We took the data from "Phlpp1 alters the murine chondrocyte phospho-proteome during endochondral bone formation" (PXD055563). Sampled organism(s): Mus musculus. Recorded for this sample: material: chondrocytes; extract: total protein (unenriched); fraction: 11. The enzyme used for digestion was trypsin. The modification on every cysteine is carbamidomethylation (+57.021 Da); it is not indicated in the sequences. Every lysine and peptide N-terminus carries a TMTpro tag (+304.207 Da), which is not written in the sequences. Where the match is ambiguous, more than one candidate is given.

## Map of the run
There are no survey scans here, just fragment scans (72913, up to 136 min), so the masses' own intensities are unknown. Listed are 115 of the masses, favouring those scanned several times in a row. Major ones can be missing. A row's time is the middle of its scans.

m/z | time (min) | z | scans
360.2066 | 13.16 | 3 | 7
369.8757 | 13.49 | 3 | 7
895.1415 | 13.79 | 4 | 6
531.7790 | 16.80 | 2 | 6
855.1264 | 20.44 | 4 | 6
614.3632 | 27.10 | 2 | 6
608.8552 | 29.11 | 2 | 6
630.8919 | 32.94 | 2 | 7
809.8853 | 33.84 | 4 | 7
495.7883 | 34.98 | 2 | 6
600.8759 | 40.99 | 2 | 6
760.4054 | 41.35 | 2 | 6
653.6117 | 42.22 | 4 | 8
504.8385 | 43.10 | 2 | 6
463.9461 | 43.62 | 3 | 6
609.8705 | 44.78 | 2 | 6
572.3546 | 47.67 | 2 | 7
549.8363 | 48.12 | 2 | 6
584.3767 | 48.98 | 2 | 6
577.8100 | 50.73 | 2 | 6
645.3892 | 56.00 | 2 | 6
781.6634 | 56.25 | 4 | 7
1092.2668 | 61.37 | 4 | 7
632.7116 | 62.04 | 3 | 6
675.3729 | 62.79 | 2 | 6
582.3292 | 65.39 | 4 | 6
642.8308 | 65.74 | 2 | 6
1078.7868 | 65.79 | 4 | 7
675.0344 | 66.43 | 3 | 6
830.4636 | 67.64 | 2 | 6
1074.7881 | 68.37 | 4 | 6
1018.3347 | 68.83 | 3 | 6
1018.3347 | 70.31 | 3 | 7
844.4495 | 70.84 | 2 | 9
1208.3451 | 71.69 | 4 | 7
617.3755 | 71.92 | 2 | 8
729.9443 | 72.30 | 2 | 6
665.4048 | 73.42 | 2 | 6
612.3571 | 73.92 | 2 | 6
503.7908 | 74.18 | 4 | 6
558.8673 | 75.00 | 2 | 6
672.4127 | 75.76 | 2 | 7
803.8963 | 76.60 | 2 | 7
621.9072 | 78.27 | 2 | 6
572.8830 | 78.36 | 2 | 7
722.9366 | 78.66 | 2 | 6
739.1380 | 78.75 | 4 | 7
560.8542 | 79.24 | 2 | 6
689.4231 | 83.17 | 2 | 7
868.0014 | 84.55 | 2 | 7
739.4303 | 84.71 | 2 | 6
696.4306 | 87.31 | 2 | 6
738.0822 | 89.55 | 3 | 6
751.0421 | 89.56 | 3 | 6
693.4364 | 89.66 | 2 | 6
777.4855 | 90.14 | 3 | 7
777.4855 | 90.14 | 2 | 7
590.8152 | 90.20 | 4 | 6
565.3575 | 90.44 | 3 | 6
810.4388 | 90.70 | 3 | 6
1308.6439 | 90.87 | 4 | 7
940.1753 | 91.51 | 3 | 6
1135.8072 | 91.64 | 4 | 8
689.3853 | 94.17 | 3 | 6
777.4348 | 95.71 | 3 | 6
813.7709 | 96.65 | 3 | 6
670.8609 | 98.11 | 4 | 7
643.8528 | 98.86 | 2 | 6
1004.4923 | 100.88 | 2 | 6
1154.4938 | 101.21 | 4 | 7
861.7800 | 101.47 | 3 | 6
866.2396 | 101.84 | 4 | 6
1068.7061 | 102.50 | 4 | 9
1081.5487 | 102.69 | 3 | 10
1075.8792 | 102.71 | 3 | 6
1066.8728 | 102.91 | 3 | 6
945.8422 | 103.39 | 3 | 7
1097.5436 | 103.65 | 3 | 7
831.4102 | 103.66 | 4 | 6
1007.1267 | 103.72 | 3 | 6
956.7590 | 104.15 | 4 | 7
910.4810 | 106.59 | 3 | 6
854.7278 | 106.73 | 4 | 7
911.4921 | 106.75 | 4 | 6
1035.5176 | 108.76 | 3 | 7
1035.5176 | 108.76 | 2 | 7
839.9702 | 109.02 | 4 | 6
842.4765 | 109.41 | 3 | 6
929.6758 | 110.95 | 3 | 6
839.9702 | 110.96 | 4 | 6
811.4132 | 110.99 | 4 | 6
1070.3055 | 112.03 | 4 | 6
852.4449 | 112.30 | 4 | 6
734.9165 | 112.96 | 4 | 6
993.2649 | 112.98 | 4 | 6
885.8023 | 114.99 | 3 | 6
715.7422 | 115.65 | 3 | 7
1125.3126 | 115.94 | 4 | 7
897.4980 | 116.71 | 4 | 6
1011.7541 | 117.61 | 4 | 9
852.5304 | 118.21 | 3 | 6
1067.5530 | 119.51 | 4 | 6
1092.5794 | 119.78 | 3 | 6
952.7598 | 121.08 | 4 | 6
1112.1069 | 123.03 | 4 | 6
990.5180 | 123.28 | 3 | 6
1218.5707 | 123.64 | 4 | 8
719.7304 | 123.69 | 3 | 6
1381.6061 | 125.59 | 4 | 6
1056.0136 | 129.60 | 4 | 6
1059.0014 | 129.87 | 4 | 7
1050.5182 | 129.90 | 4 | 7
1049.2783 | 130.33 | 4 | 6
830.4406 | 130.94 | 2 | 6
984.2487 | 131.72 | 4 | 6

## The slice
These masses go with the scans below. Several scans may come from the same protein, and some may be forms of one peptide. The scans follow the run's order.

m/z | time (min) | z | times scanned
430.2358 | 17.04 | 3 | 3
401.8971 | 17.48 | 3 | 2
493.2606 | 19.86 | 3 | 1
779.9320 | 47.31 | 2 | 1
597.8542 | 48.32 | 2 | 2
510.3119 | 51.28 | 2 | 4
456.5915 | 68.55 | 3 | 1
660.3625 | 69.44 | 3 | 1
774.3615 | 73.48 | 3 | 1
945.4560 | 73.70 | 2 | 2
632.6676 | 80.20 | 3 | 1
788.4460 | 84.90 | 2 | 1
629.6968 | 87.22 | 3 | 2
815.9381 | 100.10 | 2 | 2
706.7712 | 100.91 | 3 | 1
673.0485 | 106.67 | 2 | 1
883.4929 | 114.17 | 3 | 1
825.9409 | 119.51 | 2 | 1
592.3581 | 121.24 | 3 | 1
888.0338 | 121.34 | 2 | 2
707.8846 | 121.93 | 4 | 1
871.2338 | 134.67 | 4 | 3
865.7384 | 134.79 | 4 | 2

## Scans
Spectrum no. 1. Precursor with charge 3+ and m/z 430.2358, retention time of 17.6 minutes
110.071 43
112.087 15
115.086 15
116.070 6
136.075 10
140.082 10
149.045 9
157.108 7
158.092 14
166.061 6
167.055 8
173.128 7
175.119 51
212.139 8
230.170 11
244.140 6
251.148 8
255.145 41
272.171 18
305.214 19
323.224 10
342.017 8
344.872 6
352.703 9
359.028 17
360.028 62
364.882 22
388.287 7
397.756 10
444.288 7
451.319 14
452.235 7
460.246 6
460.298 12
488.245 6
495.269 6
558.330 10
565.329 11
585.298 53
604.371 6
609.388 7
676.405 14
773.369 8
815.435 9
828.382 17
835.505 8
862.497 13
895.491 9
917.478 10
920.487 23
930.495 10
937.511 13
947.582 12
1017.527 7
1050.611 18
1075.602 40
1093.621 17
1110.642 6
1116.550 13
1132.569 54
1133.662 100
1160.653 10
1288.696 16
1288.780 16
Annotation:
- y1 +R, 175.119
- y2 +P, 272.171
- y4 +ES, 488.245
- y5 +P, 585.298
- y7 +NE, 828.382
- b3++ +RNE, 352.703
- b5 +PE, 930.495
- b6 +S, 1017.527
- y1-H2O, 157.108
- y1-NH3, 158.092
- y2-NH3, 255.145
- b2-NH3, 558.330
- a3, 676.405
- precursor, 1288.696
- Imm-R-NH3, 112.087
- tag ion, 305.214
Peptide matches:
1. RNEPESPR (near certain)
Protein: Pre-mRNA-splicing factor ATP-dependent RNA helicase PRP16 (Dhx38, Q80X98)

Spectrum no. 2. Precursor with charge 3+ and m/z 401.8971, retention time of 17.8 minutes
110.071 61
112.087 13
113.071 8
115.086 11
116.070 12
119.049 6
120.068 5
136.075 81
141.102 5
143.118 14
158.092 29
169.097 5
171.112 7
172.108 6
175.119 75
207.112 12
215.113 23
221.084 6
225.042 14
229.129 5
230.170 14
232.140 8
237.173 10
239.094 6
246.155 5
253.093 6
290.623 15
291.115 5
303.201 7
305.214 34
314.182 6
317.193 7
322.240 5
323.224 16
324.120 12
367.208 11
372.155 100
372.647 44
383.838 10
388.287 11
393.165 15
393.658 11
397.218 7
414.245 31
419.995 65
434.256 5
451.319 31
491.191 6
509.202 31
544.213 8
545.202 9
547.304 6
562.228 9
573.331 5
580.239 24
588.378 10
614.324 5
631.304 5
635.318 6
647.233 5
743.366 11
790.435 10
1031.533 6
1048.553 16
Annotation:
- y1 +R, 175.119
- y2 +A, 246.155
- y3 +A, 317.193
- y4 +P, 414.245
- y6 +AE, 614.324
- y7 +E, 743.366
- b4, 790.435
- y1-NH3, 158.092
- y2-NH3, 229.129
- y4-NH3, 397.218
- b2-NH3, 573.331
- Imm-R-NH3, 112.087
- tag ion, 305.214
Peptide matches:
1. REAEPAAR (near certain)
Protein: Ubiquitin carboxyl-terminal hydrolase 39 (Usp39, Q3TIX9)

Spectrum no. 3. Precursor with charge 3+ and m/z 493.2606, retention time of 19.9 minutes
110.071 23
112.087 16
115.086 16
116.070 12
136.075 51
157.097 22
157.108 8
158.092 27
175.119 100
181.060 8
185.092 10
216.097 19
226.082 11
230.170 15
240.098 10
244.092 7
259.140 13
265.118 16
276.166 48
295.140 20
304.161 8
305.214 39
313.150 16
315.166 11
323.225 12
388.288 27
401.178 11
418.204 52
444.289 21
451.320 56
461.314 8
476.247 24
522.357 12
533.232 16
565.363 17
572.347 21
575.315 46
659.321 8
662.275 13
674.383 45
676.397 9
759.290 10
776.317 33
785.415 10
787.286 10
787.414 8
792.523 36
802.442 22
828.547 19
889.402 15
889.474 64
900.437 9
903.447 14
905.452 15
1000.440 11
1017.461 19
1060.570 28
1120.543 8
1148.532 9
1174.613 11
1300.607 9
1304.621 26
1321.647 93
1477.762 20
Annotation:
- y1 +R, 175.119
- y2 +E, 304.161
- y3 +N, 418.204
- y4 +D, 533.232
- y5 +E, 662.275
- y6 +N, 776.317
- y7 +I, 889.402
- y8 +Q, 1017.461
- b1 +R, 461.314
- b6, 1060.570
- b7 +N, 1174.613
- y1-H2O, 157.108
- y1-NH3, 158.092
- y3-NH3, 401.178
- y6-NH3, 759.290
- y8-NH3, 1000.440
- b2-NH3, 572.347
- precursor, 1477.762
- Imm-R-NH3, 112.087
- tag ion, 305.214
Peptide matches:
1. RQINEDNER (near certain)
Protein: Pre-mRNA-splicing factor ATP-dependent RNA helicase PRP16 (Dhx38, Q80X98)

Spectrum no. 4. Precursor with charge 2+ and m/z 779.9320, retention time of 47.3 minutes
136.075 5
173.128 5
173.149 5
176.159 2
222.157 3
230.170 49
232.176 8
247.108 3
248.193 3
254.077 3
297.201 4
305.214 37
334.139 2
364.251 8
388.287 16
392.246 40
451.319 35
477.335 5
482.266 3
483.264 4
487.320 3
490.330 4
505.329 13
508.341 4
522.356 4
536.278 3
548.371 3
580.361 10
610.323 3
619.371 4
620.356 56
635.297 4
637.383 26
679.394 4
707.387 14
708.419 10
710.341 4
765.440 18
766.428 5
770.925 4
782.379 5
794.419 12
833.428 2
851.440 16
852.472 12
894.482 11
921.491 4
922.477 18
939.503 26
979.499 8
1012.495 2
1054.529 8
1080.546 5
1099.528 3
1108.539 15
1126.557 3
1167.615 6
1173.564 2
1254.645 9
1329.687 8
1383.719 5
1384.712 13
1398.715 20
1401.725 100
Annotation:
- y1 +K, 451.319
- y2 +E, 580.361
- y3 +G, 637.383
- y4 +A, 708.419
- y5 +G, 765.440
- y6 +S, 852.472
- y7 +S, 939.503
- y8 +D, 1054.529
- y9 +L, 1167.615
- b1 +S, 392.246
- b2 +L, 505.329
- b3 +D, 620.356
- b4 +S, 707.387
- b5 +S, 794.419
- b6 +G, 851.440
- b7 +A, 922.477
- b8 +G, 979.499
- b9 +E, 1108.539
- y3-H2O, 619.371
- y7-H2O, 921.491
- b2-H2O, 487.320
- b6-H2O, 833.428
- a1, 364.251
- a2, 477.335
- a4, 679.394
- a5, 766.428
- a7, 894.482
- a9, 1080.546
- precursor-H2O++, 770.925
- tag ion, 305.214
Peptide matches:
1. SLDSSGAGEK (near certain)
Protein: Bcl-2-like protein 13 (Bcl2l13, P59017)

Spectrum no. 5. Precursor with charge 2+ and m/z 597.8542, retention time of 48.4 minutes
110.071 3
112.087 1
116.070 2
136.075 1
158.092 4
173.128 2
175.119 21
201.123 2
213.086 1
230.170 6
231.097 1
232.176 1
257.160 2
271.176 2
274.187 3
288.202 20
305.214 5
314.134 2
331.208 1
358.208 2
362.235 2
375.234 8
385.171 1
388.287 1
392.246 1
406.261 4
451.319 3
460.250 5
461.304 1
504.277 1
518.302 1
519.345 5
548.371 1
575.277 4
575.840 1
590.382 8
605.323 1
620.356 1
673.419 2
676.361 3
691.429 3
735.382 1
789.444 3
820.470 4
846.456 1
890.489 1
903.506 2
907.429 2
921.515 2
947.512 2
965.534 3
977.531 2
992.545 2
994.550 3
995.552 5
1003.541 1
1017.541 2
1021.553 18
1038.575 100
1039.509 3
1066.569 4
Annotation:
- y1 +R, 175.119
- y2 +V, 274.187
- y3 +T, 375.234
- y4 +E, 504.277
- y5 +T, 605.323
- y6 +A, 676.361
- y7 +L, 789.444
- b1 +T, 406.261
- b2 +L, 519.345
- b3 +A, 590.382
- b4 +T, 691.429
- b5 +E, 820.470
- b6 +T, 921.515
- y1-NH3, 158.092
- y2-NH3, 257.160
- y3-NH3, 358.208
- b4-H2O, 673.419
- b6-H2O, 903.506
- Imm-R-NH3, 112.087
- tag ion, 305.214
Peptide matches:
1. TLATETVR (near certain)
Protein: T-complex protein 1 subunit delta (Cct4, P80315)

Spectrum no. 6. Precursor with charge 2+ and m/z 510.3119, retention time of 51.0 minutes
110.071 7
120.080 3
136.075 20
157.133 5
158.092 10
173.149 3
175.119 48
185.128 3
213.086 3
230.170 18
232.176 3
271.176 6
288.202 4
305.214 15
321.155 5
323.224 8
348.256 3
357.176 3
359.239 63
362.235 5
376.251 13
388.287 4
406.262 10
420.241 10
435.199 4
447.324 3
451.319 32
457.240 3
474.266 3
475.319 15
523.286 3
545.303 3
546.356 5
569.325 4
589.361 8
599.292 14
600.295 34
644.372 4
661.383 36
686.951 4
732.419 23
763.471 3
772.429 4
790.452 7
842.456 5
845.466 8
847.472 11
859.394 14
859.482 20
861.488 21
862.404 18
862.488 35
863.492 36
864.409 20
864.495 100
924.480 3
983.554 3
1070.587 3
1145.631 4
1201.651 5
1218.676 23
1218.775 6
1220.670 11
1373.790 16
Annotation:
- y1 +R, 175.119
- y2 +I, 288.202
- y3 +A, 359.239
- y4 +D, 474.266
- y5 +A, 545.303
- y6 +V, 644.372
- b1 +A, 376.251
- b2 +V, 475.319
- b3 +A, 546.356
- b4 +D, 661.383
- b5 +A, 732.419
- y1-NH3, 158.092
- y2-NH3, 271.176
- y4-NH3, 457.240
- a1, 348.256
- a2, 447.324
- internal-VADA, 357.176
- tag ion, 305.214
Peptide matches:
1. AVADAIR (near certain)
Protein: T-complex protein 1 subunit delta (Cct4, P80315)

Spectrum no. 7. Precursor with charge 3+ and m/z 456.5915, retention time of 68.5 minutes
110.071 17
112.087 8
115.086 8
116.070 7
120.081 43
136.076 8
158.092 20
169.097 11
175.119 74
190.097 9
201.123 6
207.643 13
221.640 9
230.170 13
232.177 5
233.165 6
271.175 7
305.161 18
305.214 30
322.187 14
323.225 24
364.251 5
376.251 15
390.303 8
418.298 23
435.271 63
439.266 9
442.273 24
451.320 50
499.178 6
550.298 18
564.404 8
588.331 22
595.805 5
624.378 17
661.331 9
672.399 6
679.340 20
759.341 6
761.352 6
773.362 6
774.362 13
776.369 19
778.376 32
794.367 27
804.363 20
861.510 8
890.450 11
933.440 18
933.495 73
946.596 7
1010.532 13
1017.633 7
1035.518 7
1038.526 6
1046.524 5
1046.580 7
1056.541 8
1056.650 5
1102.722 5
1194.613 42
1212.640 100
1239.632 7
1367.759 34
Annotation:
- y1 +R, 175.119
- y2 +F, 322.187
- y3 +L, 435.271
- y4 +D, 550.298
- y5 +E, 679.340
- y6 +D, 794.367
- b1 +L, 418.298
- b5, 933.495
- b6 +L, 1046.580
- y1-NH3, 158.092
- y2-NH3, 305.161
- y5-H2O, 661.331
- y7-NH3, 933.440
- b3-NH3, 672.399
- a1, 390.303
- precursor, 1367.759
- Imm-R-NH3, 112.087
- Imm-F, 120.081
- tag ion, 305.214
Peptide matches:
1. LRDEDLFR (near certain)
Protein: Testis-expressed protein 30 (Tex30, Q3TUU5)

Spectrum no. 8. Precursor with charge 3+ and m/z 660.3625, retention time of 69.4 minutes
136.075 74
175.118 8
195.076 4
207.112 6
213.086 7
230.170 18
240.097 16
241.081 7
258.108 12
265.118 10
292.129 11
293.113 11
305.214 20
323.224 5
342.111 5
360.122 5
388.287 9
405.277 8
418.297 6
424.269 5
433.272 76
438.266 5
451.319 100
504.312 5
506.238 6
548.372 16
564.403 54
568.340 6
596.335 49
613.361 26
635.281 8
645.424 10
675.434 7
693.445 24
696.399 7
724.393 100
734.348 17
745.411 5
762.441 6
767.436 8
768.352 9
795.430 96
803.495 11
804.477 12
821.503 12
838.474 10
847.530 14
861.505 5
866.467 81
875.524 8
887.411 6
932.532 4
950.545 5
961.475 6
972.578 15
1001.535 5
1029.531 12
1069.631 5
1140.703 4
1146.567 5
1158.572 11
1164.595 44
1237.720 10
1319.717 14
Annotation:
- y1 +K, 451.319
- y2 +L, 564.403
- y3 +E, 693.445
- y4 +Q, 821.503
- y5 +E, 950.545
- b1 +Q, 433.272
- b2 +Y, 596.335
- b3 +Q, 724.393
- b4 +A, 795.430
- b5 +A, 866.467
- b6 +Y, 1029.531
- b7 +E, 1158.572
- y3-H2O, 675.434
- y4-H2O, 803.495
- y4-NH3, 804.477
- y5-H2O, 932.532
- a1, 405.277
- a2, 568.340
- a3, 696.399
- a4, 767.436
- a5, 838.474
- a6, 1001.535
- internal-EQ-H2O, 240.097
- internal-EQ, 258.108
- internal-YE-CO, 265.118
- internal-YQ, 292.129
- internal-YE, 293.113
- Imm-Y, 136.075
- tag ion, 305.214
Peptide matches:
1. QYQAAYEQELK (near certain)
Protein: Annexin A3 (Anxa3, O35639)

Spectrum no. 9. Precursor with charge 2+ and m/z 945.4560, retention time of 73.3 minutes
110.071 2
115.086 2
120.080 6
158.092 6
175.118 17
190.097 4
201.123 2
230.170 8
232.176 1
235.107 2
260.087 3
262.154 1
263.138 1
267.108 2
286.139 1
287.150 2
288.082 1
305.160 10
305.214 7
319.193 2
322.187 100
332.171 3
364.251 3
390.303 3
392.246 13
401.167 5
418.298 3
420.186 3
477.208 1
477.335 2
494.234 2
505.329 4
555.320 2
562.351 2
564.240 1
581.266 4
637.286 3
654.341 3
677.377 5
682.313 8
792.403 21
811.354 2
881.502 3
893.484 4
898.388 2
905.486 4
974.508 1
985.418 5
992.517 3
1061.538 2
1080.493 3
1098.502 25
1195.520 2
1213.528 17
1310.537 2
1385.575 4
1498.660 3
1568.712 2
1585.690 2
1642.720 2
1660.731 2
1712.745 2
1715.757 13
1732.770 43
Annotation:
- y1 +R, 175.118
- y2 +F, 322.187
- y4 +GD, 494.234
- y5 +S, 581.266
- y6 +T, 682.313
- y7 +E, 811.354
- y8 +S, 898.388
- y9 +S, 985.418
- y10 +I, 1098.502
- y11 +D, 1213.528
- y13 +GD, 1385.575
- y14 +L, 1498.660
- b1 +S, 392.246
- b2 +L, 505.329
- b3 +G, 562.351
- b4 +D, 677.377
- b5 +D, 792.403
- b6 +I, 905.486
- b7 +S, 992.517
- b13, 1568.712
- y1-NH3, 158.092
- y2-NH3, 305.160
- y3-NH3, 420.186
- y4-NH3, 477.208
- y5-NH3, 564.240
- y10-H2O, 1080.493
- y11-H2O, 1195.520
- y12-H2O, 1310.537
- b7-H2O, 974.508
- b8-H2O, 1061.538
- a1, 364.251
- a2, 477.335
- internal-IS, 201.123
- internal-SGD, 260.087
- internal-LGD, 286.139
- internal-GDD, 288.082
- internal-LGDD, 401.167
- Imm-F, 120.080
- tag ion, 305.214
Peptide matches:
1. SLGDDISSETSGDFR (near certain)
Protein: Annexin A3 (Anxa3, O35639)

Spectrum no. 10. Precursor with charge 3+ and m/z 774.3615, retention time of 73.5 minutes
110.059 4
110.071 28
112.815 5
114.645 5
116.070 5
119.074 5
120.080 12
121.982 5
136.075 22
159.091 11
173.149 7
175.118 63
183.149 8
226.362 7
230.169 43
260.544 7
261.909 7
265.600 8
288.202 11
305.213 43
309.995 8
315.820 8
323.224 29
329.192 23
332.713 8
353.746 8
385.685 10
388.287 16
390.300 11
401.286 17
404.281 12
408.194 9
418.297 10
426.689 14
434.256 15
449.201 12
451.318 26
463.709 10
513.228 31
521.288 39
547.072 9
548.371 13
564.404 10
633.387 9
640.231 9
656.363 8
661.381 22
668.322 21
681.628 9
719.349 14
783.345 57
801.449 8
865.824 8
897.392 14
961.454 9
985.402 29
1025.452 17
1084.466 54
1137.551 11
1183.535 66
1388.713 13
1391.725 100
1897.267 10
Annotation:
- y1 +R, 175.118
- y8, 985.402
- y9 +V, 1084.466
- y10 +V, 1183.535
- b2 +TD, 521.288
- b3 +M[Oxidation], 668.322
- b4 +D, 783.345
- b5 +N, 897.392
- b6 +Q, 1025.452
- b4-CH4SO, 719.349
- b6-CH4SO, 961.454
- Imm-Y, 136.075
- tag ion, 305.213
Peptide matches:
1. TDM[Oxidation]DNQIVVSDYAQMDR (near certain)
Protein: T-complex protein 1 subunit delta (Cct4, P80315)

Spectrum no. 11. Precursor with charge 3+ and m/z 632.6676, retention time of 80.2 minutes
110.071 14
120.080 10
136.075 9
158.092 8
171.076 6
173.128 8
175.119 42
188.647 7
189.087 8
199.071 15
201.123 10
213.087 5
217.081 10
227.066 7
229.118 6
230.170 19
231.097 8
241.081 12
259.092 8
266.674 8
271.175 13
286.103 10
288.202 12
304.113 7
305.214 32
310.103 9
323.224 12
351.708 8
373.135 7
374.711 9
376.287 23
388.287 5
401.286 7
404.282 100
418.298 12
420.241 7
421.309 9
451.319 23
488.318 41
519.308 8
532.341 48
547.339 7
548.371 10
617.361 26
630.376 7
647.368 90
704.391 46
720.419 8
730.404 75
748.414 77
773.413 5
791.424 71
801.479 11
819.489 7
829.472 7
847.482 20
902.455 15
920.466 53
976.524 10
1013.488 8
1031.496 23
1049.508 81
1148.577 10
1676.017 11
Annotation:
- y1 +R, 175.119
- y2 +L, 288.202
- y3 +I, 401.286
- y4 +S, 488.318
- y5 +E, 617.361
- y6 +S, 704.391
- y7 +S, 791.424
- y8 +E, 920.466
- y9 +E, 1049.508
- y10 +V, 1148.577
- b1 +V, 404.282
- b2 +Q, 532.341
- b3 +D, 647.368
- b4 +T, 748.414
- b5 +V, 847.482
- b6 +E, 976.524
- y1-NH3, 158.092
- y2-NH3, 271.175
- y7-H2O, 773.413
- y8-H2O, 902.455
- y9-H2O, 1031.496
- b4-H2O, 730.404
- b5-H2O, 829.472
- a1, 376.287
- a4, 720.419
- a5, 819.489
- internal-TV-CO, 173.128
- internal-DT-CO, 189.087
- internal-DT-H2O, 199.071
- internal-TV, 201.123
- internal-DT, 217.081
- internal-VE, 229.118
- internal-EE-CO, 231.097
- internal-EE-H2O, 241.081
- internal-EE, 259.092
- internal-ESS-H2O, 286.103
- internal-ESS, 304.113
- tag ion, 305.214
Peptide matches:
1. VQDTVEESSESILR (near certain)
Protein: Tyrosine-protein phosphatase non-receptor type 2 (Ptpn2, Q06180)

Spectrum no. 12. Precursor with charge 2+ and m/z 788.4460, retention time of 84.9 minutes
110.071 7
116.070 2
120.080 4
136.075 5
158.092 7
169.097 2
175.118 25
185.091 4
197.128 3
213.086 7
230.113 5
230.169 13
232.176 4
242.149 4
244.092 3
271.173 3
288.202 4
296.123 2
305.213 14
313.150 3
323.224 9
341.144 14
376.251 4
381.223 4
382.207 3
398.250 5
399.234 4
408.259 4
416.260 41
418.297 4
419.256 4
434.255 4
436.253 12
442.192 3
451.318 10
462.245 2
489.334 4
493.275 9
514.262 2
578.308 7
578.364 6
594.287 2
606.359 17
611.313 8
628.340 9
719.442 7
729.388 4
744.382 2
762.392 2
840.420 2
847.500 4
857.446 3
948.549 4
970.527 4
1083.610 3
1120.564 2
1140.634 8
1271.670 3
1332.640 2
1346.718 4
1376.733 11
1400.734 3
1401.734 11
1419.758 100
Annotation:
- y1 +R, 175.118
- y2 +L, 288.202
- y3 +Q, 416.260
- y5 +PD, 628.340
- y6 +T, 729.388
- y7 +Q, 857.446
- y8 +I, 970.527
- y9 +L, 1083.610
- y10 +G, 1140.634
- b1 +M, 436.253
- b2 +G, 493.275
- b3 +L, 606.359
- b4 +I, 719.442
- b5 +Q, 847.500
- b6 +T, 948.549
- y1-NH3, 158.092
- y2-NH3, 271.173
- y3-H2O, 398.250
- y3-NH3, 399.234
- y4-NH3, 514.262
- y5-NH3, 611.313
- y7-NH3, 840.420
- a1, 408.259
- a3, 578.364
- internal-PDQ, 341.144
- internal-QTPD, 442.192
- tag ion, 305.213
Peptide matches:
1. MGLIQTPDQLR (near certain)
Protein: Tyrosine-protein phosphatase non-receptor type 2 (Ptpn2, Q06180)

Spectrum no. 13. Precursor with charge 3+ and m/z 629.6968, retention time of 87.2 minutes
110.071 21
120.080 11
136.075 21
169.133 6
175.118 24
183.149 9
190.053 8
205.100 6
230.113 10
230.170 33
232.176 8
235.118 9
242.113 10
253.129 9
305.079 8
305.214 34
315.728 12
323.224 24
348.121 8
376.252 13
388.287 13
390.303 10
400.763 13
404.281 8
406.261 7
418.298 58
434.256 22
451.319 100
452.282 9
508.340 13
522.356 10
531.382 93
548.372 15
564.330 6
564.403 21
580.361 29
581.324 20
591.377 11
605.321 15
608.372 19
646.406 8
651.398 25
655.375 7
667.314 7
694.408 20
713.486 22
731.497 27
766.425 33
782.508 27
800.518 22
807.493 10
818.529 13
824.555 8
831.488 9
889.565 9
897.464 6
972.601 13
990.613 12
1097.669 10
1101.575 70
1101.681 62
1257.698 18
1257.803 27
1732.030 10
Annotation:
- y1 +K, 451.319
- y2 +E, 580.361
- y3 +A, 651.398
- y4 +D, 766.425
- y5 +M, 897.464
- b1 +L, 418.298
- b2 +I, 531.382
- b4 +VT, 731.497
- b5 +S, 818.529
- b6 +A, 889.565
- b7 +T, 990.613
- b4-H2O, 713.486
- b5-H2O, 800.518
- b7-H2O, 972.601
- a1, 390.303
- internal-TMD, 348.121
- tag ion, 305.214
Peptide matches:
1. LIVTSATMDAEK (near certain)
Protein: Pre-mRNA-splicing factor ATP-dependent RNA helicase PRP16 (Dhx38, Q80X98)

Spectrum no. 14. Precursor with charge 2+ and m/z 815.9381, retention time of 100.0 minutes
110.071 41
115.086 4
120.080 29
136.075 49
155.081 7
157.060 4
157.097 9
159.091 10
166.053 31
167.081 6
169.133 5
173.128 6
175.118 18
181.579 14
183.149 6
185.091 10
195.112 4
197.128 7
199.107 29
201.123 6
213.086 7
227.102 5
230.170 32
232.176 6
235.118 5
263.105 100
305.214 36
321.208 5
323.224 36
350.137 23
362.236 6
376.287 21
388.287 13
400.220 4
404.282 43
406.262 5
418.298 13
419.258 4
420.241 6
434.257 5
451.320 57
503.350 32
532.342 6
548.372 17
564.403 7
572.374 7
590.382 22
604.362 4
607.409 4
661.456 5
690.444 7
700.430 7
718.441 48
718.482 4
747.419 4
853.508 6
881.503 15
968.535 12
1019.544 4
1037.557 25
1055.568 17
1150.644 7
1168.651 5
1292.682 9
Annotation:
- y1 +M[Oxidation], 166.053
- y2 +P, 263.105
- y3 +S, 350.137
- b1 +V, 404.282
- b2 +V, 503.350
- b3 +S, 590.382
- b4 +Q, 718.441
- b5 +Y, 881.503
- b6 +S, 968.535
- b7 +S, 1055.568
- b8 +L, 1168.651
- y2-CH4SO, 199.107
- b3-H2O, 572.374
- b4-H2O, 700.430
- b7-H2O, 1037.557
- b8-H2O, 1150.644
- a1, 376.287
- a4, 690.444
- a5, 853.508
- internal-SP-CO, 157.097
- internal-SP-H2O, 167.081
- internal-SL-CO, 173.128
- internal-SP, 185.091
- internal-SL, 201.123
- Imm-Y, 136.075
- tag ion, 305.214
Peptide matches:
1. VVSQYSSLLSPM[Oxidation] (very likely)
Protein: T-complex protein 1 subunit delta (Cct4, P80315)

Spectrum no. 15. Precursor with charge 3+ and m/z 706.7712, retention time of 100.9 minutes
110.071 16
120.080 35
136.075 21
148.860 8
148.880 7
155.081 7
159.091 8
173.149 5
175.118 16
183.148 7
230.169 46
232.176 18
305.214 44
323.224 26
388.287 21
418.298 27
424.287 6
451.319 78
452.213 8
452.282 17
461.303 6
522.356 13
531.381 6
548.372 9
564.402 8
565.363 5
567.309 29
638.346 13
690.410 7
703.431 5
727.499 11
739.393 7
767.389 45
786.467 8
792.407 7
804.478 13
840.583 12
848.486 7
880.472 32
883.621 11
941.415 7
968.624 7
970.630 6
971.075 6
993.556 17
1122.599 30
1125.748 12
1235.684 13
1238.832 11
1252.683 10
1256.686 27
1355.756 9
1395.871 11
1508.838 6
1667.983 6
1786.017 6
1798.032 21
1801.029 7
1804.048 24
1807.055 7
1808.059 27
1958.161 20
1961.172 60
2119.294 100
Annotation:
- y1 +K, 451.319
- y2 +K, 883.621
- y4 +EI, 1125.748
- y5 +L, 1238.832
- b1 +F, 452.282
- b2 +D, 567.309
- b3 +A, 638.346
- b4 +E, 767.389
- b5 +L, 880.472
- b6 +L, 993.556
- b7 +E, 1122.599
- b8 +I, 1235.684
- b9 +K, 1667.983
- a1, 424.287
- a4, 739.393
- Imm-F, 120.080
- tag ion, 305.214
Peptide matches:
1. FDAELLEIKK (near certain)
Protein: RWD domain-containing protein 1 (Rwdd1, Q9CQK7)

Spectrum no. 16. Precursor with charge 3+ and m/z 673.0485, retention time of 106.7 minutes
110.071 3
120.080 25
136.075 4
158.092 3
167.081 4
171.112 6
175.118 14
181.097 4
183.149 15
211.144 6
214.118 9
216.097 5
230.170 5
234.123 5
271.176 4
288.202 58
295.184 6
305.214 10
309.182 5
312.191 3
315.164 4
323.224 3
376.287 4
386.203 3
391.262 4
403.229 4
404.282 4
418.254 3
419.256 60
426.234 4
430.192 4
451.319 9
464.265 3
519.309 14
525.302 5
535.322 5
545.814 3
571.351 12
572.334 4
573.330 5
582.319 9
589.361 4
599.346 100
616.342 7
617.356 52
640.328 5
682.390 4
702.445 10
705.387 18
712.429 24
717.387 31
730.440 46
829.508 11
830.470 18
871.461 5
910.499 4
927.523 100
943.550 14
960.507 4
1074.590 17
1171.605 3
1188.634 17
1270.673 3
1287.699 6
Annotation:
- y1 +R, 175.118
- y2 +L, 288.202
- y3 +D, 403.229
- y5 +NV, 616.342
- y6 +T, 717.387
- y7 +I, 830.470
- y8 +P, 927.523
- y8++, 464.265
- y9 +F, 1074.590
- y10 +N, 1188.634
- y11 +V, 1287.699
- b1 +N, 419.256
- b3 +PT, 617.356
- b4 +I, 730.440
- b5 +V, 829.508
- b6 +N, 943.550
- y1-NH3, 158.092
- y2-NH3, 271.176
- y3-NH3, 386.203
- y8-NH3, 910.499
- y10-NH3, 1171.605
- y11-NH3, 1270.673
- b3-H2O, 599.346
- b4-H2O, 712.429
- a1, 391.262
- a3, 589.361
- a4, 702.445
- internal-PI-CO, 183.149
- internal-PI, 211.144
- internal-VN, 214.118
- internal-TN, 216.097
- internal-PTI, 312.191
- internal-TNV, 315.164
- internal-PITN, 426.234
- internal-TNVD, 430.192
- internal-PTIVN, 525.302
- internal-PITNVD, 640.328
- Imm-F, 120.080
- tag ion, 305.214
Peptide matches:
1. NPTIVNFPITNVDLR (near certain)
Protein: Ubiquitin carboxyl-terminal hydrolase 39 (Usp39, Q3TIX9)

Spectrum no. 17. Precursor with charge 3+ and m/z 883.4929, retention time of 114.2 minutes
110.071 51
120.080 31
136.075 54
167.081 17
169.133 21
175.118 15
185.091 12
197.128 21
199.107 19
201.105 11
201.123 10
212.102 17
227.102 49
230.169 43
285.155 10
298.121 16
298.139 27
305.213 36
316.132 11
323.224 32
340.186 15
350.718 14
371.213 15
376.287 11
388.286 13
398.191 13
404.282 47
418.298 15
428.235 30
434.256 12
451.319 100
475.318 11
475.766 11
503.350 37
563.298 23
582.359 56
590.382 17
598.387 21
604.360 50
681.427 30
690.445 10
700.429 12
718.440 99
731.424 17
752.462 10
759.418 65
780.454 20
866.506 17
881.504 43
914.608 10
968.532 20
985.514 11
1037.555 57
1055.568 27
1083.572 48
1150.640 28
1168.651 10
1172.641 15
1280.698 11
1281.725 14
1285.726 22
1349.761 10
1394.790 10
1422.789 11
Against scan 14, this peptide measures about 1017.60 Da heavier. Recurring here: scan 14's b1, b2, b3, b4, b5, b6, b7 and b8. Shifted by that mass: scan 14's y2 to 1280.698 (y9 here).
Annotation:
- y1 +K, 451.319
- y2 +M, 582.359
- y3 +V, 681.427
- y4 +A, 752.462
- y5 +N, 866.506
- y9, 1280.698
- b1 +V, 404.282
- b2 +V, 503.350
- b3 +S, 590.382
- b4 +Q, 718.440
- b5 +Y, 881.504
- b6 +S, 968.532
- b7 +S, 1055.568
- b8 +L, 1168.651
- b9 +L, 1281.725
- b4-H2O, 700.429
- b7-H2O, 1037.555
- b8-H2O, 1150.640
- a1, 376.287
- a4, 690.445
- internal-SP-H2O, 167.081
- internal-SP, 185.091
- internal-SL, 201.123
- internal-VNA, 285.155
- internal-SPM-H2O, 298.121
- internal-SPM, 316.132
- Imm-Y, 136.075
- tag ion, 305.213
Peptide matches:
1. VVSQYSSLLSPMSVNAVMK (near certain)
Protein: T-complex protein 1 subunit delta (Cct4, P80315)

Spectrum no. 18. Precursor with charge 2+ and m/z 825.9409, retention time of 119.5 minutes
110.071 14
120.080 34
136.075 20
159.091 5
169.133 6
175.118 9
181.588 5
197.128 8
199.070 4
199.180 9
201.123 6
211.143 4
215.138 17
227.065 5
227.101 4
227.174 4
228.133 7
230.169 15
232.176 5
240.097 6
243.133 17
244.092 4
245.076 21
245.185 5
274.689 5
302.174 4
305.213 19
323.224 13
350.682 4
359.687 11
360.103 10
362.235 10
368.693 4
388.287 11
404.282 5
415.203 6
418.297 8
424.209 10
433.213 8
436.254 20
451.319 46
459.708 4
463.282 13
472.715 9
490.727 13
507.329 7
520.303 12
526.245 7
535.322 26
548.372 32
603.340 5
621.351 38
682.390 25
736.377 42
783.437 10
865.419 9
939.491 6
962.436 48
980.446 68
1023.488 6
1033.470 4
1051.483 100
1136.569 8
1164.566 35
Annotation:
- y2 +IL, 245.185
- b1 +G, 362.235
- b2 +T, 463.282
- b3 +G, 520.303
- b4 +T, 621.351
- b5 +D, 736.377
- b6 +E, 865.419
- b7 +D, 980.446
- b8 +A, 1051.483
- b9 +L, 1164.566
- y2-H2O, 227.174
- b4-H2O, 603.340
- b7-H2O, 962.436
- b8-H2O, 1033.470
- a8, 1023.488
- a9, 1136.569
- internal-IE-CO, 215.138
- internal-DE-H2O, 227.065
- internal-IE, 243.133
- internal-DE, 245.076
- internal-DED, 360.103
- tag ion, 305.213
Peptide matches:
1. GTGTDEDALIEIL (near certain)
Protein: Annexin A3 (Anxa3, O35639)

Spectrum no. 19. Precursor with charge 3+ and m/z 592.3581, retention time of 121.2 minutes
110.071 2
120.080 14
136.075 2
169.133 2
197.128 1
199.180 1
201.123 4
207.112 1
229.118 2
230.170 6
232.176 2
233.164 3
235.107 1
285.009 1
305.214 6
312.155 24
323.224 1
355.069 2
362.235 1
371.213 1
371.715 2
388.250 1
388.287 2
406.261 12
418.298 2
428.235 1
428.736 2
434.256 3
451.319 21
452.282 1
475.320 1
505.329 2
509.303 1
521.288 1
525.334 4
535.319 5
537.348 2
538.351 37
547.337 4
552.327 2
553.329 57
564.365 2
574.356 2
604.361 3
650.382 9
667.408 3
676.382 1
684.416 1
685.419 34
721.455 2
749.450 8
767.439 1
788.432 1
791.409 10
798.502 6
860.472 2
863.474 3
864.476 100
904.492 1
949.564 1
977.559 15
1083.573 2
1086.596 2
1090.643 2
Annotation:
- y1 +K, 451.319
- y2 +S, 538.351
- y3 +F, 685.419
- y4 +L, 798.502
- b1 +T, 406.261
- b2 +F, 553.329
- b3 +P, 650.382
- b4 +V, 749.450
- b5 +D, 864.476
- b6 +I, 977.559
- b7 +L, 1090.643
- y3-H2O, 667.408
- b2-H2O, 535.319
- a2, 525.334
- a4, 721.455
- a6, 949.564
- internal-PV-CO, 169.133
- internal-PV, 197.128
- internal-DI-CO, 201.123
- internal-FS-CO, 207.112
- internal-DI, 229.118
- internal-FS, 235.107
- internal-PVD, 312.155
- Imm-F, 120.080
- tag ion, 305.214
Peptide matches:
1. TFPVDILFSK (near certain)
Protein: Pre-mRNA-splicing factor ATP-dependent RNA helicase PRP16 (Dhx38, Q80X98)

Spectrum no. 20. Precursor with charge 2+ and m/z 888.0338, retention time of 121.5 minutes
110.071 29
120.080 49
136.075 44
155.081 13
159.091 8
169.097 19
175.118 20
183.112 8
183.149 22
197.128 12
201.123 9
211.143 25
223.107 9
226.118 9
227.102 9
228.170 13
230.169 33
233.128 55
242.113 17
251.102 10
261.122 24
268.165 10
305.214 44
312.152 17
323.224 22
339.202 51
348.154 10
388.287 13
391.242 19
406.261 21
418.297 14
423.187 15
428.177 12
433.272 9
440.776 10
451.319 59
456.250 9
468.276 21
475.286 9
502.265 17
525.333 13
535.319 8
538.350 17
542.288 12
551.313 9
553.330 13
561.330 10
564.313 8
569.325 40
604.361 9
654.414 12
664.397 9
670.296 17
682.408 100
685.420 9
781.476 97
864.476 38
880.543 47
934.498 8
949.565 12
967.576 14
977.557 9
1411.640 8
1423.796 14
Same neutral mass as scan 19, at another charge and at about the same time. The peaks in common include that scan's b1, b2, b5, b6, y1, y2 and y3.
Annotation:
- y1 +K, 451.319
- y2 +S, 538.350
- y3 +F, 685.420
- b1 +T, 406.261
- b2 +F, 553.330
- b5 +PVD, 864.476
- b6 +I, 977.557
- y4-NH3, 781.476
- b2-H2O, 535.319
- a2, 525.333
- a6, 949.565
- internal-PVD, 312.152
- Imm-F, 120.080
- tag ion, 305.214
Peptide matches:
1. TFPVDILFSK (near certain)
Protein: Pre-mRNA-splicing factor ATP-dependent RNA helicase PRP16 (Dhx38, Q80X98)

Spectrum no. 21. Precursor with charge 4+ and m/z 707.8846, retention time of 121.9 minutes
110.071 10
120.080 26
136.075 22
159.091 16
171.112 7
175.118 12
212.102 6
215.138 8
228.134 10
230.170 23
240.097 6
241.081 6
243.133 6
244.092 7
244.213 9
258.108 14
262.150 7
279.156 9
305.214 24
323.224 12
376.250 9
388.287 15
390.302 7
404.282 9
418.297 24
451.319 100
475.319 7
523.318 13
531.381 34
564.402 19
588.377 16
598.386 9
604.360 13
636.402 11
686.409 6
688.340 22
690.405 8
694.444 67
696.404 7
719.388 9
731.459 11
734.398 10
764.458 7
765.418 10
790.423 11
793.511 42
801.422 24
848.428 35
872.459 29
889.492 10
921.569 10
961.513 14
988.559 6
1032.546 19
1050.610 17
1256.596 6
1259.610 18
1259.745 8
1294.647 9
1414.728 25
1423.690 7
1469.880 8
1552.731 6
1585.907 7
Annotation:
- y1 +K, 451.319
- y2 +H, 588.377
- y8, 1294.647
- y9 +E, 1423.690
- y10 +E, 1552.731
- b1 +L, 418.297
- b2 +L, 531.381
- b3 +Y, 694.444
- b4 +V, 793.511
- b5 +Q, 921.569
- b6 +E, 1050.610
- b8-NH3, 1259.745
- a1, 390.302
- internal-EL-CO, 215.138
- internal-VQ, 228.134
- internal-QE-H2O, 240.097
- internal-EL, 243.133
- internal-DQ, 244.092
- internal-QE, 258.108
- Imm-H, 110.071
- Imm-F, 120.080
- Imm-Y, 136.075
- tag ion, 305.214
Peptide matches:
1. LLYVQELLEEGQMDQFHK (near certain)
Protein: Actin-related protein 5 (Actr5, Q80US4)

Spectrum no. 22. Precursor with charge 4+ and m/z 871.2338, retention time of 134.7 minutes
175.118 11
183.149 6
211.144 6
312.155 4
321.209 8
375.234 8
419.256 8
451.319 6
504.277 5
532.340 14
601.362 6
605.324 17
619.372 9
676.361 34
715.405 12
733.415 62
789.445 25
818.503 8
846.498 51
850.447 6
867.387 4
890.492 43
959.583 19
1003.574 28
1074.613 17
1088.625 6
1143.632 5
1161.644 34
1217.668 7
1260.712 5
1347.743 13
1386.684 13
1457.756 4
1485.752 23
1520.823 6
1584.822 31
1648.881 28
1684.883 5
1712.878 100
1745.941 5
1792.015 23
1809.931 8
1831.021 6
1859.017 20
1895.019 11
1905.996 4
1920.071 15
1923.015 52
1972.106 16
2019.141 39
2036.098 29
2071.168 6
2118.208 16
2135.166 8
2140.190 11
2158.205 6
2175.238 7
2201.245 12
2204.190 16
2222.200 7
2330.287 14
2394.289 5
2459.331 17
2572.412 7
Relative to scan 5, the neutral mass is about 2287.21 Da heavier. Recurring here: scan 5's y1, y3, y4, y5, y6 and y7.
Annotation:
- y1 +R, 175.118
- y3 +TV, 375.234
- y4 +E, 504.277
- y5 +T, 605.324
- y6 +A, 676.361
- y7 +L, 789.445
- y8 +T, 890.492
- y9 +L, 1003.574
- y10 +A, 1074.613
- y11 +S, 1161.644
- y12 +V, 1260.712
- y13 +S, 1347.743
- y22, 2394.289
- b2 +GG, 419.256
- b3 +I, 532.340
- b4 +S, 619.372
- b5 +N, 733.415
- b6 +I, 846.498
- b7 +L, 959.583
- b8 +E, 1088.625
- b10 +E[Cation:Na]M[Oxidation], 1386.684
- b11 +V, 1485.752
- b12 +V, 1584.822
- b13 +Q, 1712.878
- b14 +P, 1809.931
- b15 +L, 1923.015
- b16 +L, 2036.098
- b17 +V, 2135.166
- b18 +S, 2222.200
- y11-H2O, 1143.632
- y22-CH4SO, 2330.287
- y23-CH4SO, 2459.331
- y24-CH4SO, 2572.412
- b4-H2O, 601.362
- b5-H2O, 715.405
- b12-CH4SO, 1520.823
- b13-CH4SO, 1648.881
- b14-CH4SO, 1745.941
- b15-CH4SO, 1859.017
- b15-NH3, 1905.996
- b16-CH4SO, 1972.106
- b17-CH4SO, 2071.168
- b18-CH4SO, 2158.205
- b18-H2O, 2204.190
- a6, 818.503
- a11, 1457.756
- a13, 1684.883
- a15, 1895.019
- internal-PL-CO, 183.149
- internal-PL, 211.144
Peptide matches:
1. GGISNILEEM[Oxidation]VVQPLLVSVSALTLATETVR and a sodium ion in place of a proton (+21.982 Da), position not fixed by the fragments (very likely)
Protein: T-complex protein 1 subunit delta (Cct4, P80315)

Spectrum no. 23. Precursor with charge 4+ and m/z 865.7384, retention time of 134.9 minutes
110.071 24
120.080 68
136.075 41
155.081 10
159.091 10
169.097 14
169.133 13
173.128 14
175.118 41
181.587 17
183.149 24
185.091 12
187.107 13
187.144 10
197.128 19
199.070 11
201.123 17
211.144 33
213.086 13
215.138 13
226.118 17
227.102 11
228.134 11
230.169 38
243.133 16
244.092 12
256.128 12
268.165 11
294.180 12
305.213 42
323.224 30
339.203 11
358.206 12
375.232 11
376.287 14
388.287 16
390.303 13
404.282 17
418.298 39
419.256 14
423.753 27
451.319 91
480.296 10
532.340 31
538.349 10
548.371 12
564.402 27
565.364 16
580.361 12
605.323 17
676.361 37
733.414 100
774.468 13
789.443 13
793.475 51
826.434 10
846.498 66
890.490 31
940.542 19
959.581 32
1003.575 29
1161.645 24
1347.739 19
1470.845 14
Compared with scan 22, this peptide measures about 21.98 Da lighter. Shared peaks include scan 22's y3, y5, y6, y7, y8, y9, y11 and y13.
Annotation:
- y1 +R, 175.118
- y3 +TV, 375.232
- y5 +TE, 605.323
- y6 +A, 676.361
- y7 +L, 789.443
- y8 +T, 890.490
- y9 +L, 1003.575
- y11 +SA, 1161.645
- y13 +SV, 1347.739
- b2 +GG, 419.256
- b3 +I, 532.340
- b5 +SN, 733.414
- b6 +I, 846.498
- b7 +L, 959.581
- y3-NH3, 358.206
- y18-H2O++, 940.542
- internal-QPL, 339.203
- tag ion, 305.213
Peptide matches:
1. GGISNILEEM[Oxidation]VVQPLLVSVSALTLATETVR (very likely)
Protein: T-complex protein 1 subunit delta (Cct4, P80315)

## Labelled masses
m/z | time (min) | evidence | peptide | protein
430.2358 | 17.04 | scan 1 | RNEPESPR | Dhx38
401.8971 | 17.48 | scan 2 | REAEPAAR | Usp39
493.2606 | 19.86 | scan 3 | RQINEDNER | Dhx38
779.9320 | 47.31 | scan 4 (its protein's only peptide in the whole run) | SLDSSGAGEK | Bcl2l13 (rests on one peptide)
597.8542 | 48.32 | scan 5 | TLATETVR | Cct4
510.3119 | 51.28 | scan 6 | AVADAIR | Cct4
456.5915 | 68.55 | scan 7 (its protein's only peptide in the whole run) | LRDEDLFR | Tex30 (rests on one peptide)
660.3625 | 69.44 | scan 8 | QYQAAYEQELK | Anxa3
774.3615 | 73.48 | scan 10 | TDM[Oxidation]DNQIVVSDYAQMDR | Cct4
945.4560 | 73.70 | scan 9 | SLGDDISSETSGDFR | Anxa3
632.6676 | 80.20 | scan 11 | VQDTVEESSESILR | Ptpn2
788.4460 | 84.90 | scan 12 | MGLIQTPDQLR | Ptpn2
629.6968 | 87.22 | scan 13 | LIVTSATMDAEK | Dhx38
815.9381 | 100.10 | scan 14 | VVSQYSSLLSPM[Oxidation] | Cct4
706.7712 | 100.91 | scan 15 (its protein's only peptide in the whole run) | FDAELLEIKK | Rwdd1 (rests on one peptide)
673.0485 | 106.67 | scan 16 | NPTIVNFPITNVDLR | Usp39
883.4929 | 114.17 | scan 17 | VVSQYSSLLSPMSVNAVMK | Cct4
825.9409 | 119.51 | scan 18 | GTGTDEDALIEIL | Anxa3
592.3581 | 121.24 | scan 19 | TFPVDILFSK | Dhx38
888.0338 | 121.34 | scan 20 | TFPVDILFSK | Dhx38
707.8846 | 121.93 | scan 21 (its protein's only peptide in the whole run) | LLYVQELLEEGQMDQFHK | Actr5 (rests on one peptide)
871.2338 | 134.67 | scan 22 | GGISNILEEM[Oxidation]VVQPLLVSVSALTLATETVR, carrying a sodium ion in place of a proton (+21.982 Da) at an undetermined site | Cct4
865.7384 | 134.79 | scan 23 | GGISNILEEM[Oxidation]VVQPLLVSVSALTLATETVR | Cct4

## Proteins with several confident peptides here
- Scans 1, 3, 13, 19 and 20: 4 peptides of Pre-mRNA-splicing factor ATP-dependent RNA helicase PRP16 (Dhx38, Q80X98). These scans cover residues 195-202, 369-377, 681-692 and 709-718 of its 1228 residues.
- Scans 2 and 16: 2 peptides of Ubiquitin carboxyl-terminal hydrolase 39 (Usp39, Q3TIX9). These scans cover residues 52-59 and 466-480 of its 564 residues.
- Scans 5, 6, 10, 14, 17, 22 and 23: 6 peptides of T-complex protein 1 subunit delta (Cct4, P80315). These scans cover residues 43-49, 175-193, 258-274 and 498-527 of its 539 residues.
- Scans 8, 9 and 18: 3 peptides of Annexin A3 (Anxa3, O35639). These scans cover residues 59-69, 105-117 and 139-153 of its 323 residues.
- Scans 11 and 12: 2 peptides of Tyrosine-protein phosphatase non-receptor type 2 (Ptpn2, Q06180). These scans cover residues 256-266 and 332-345 of its 406 residues.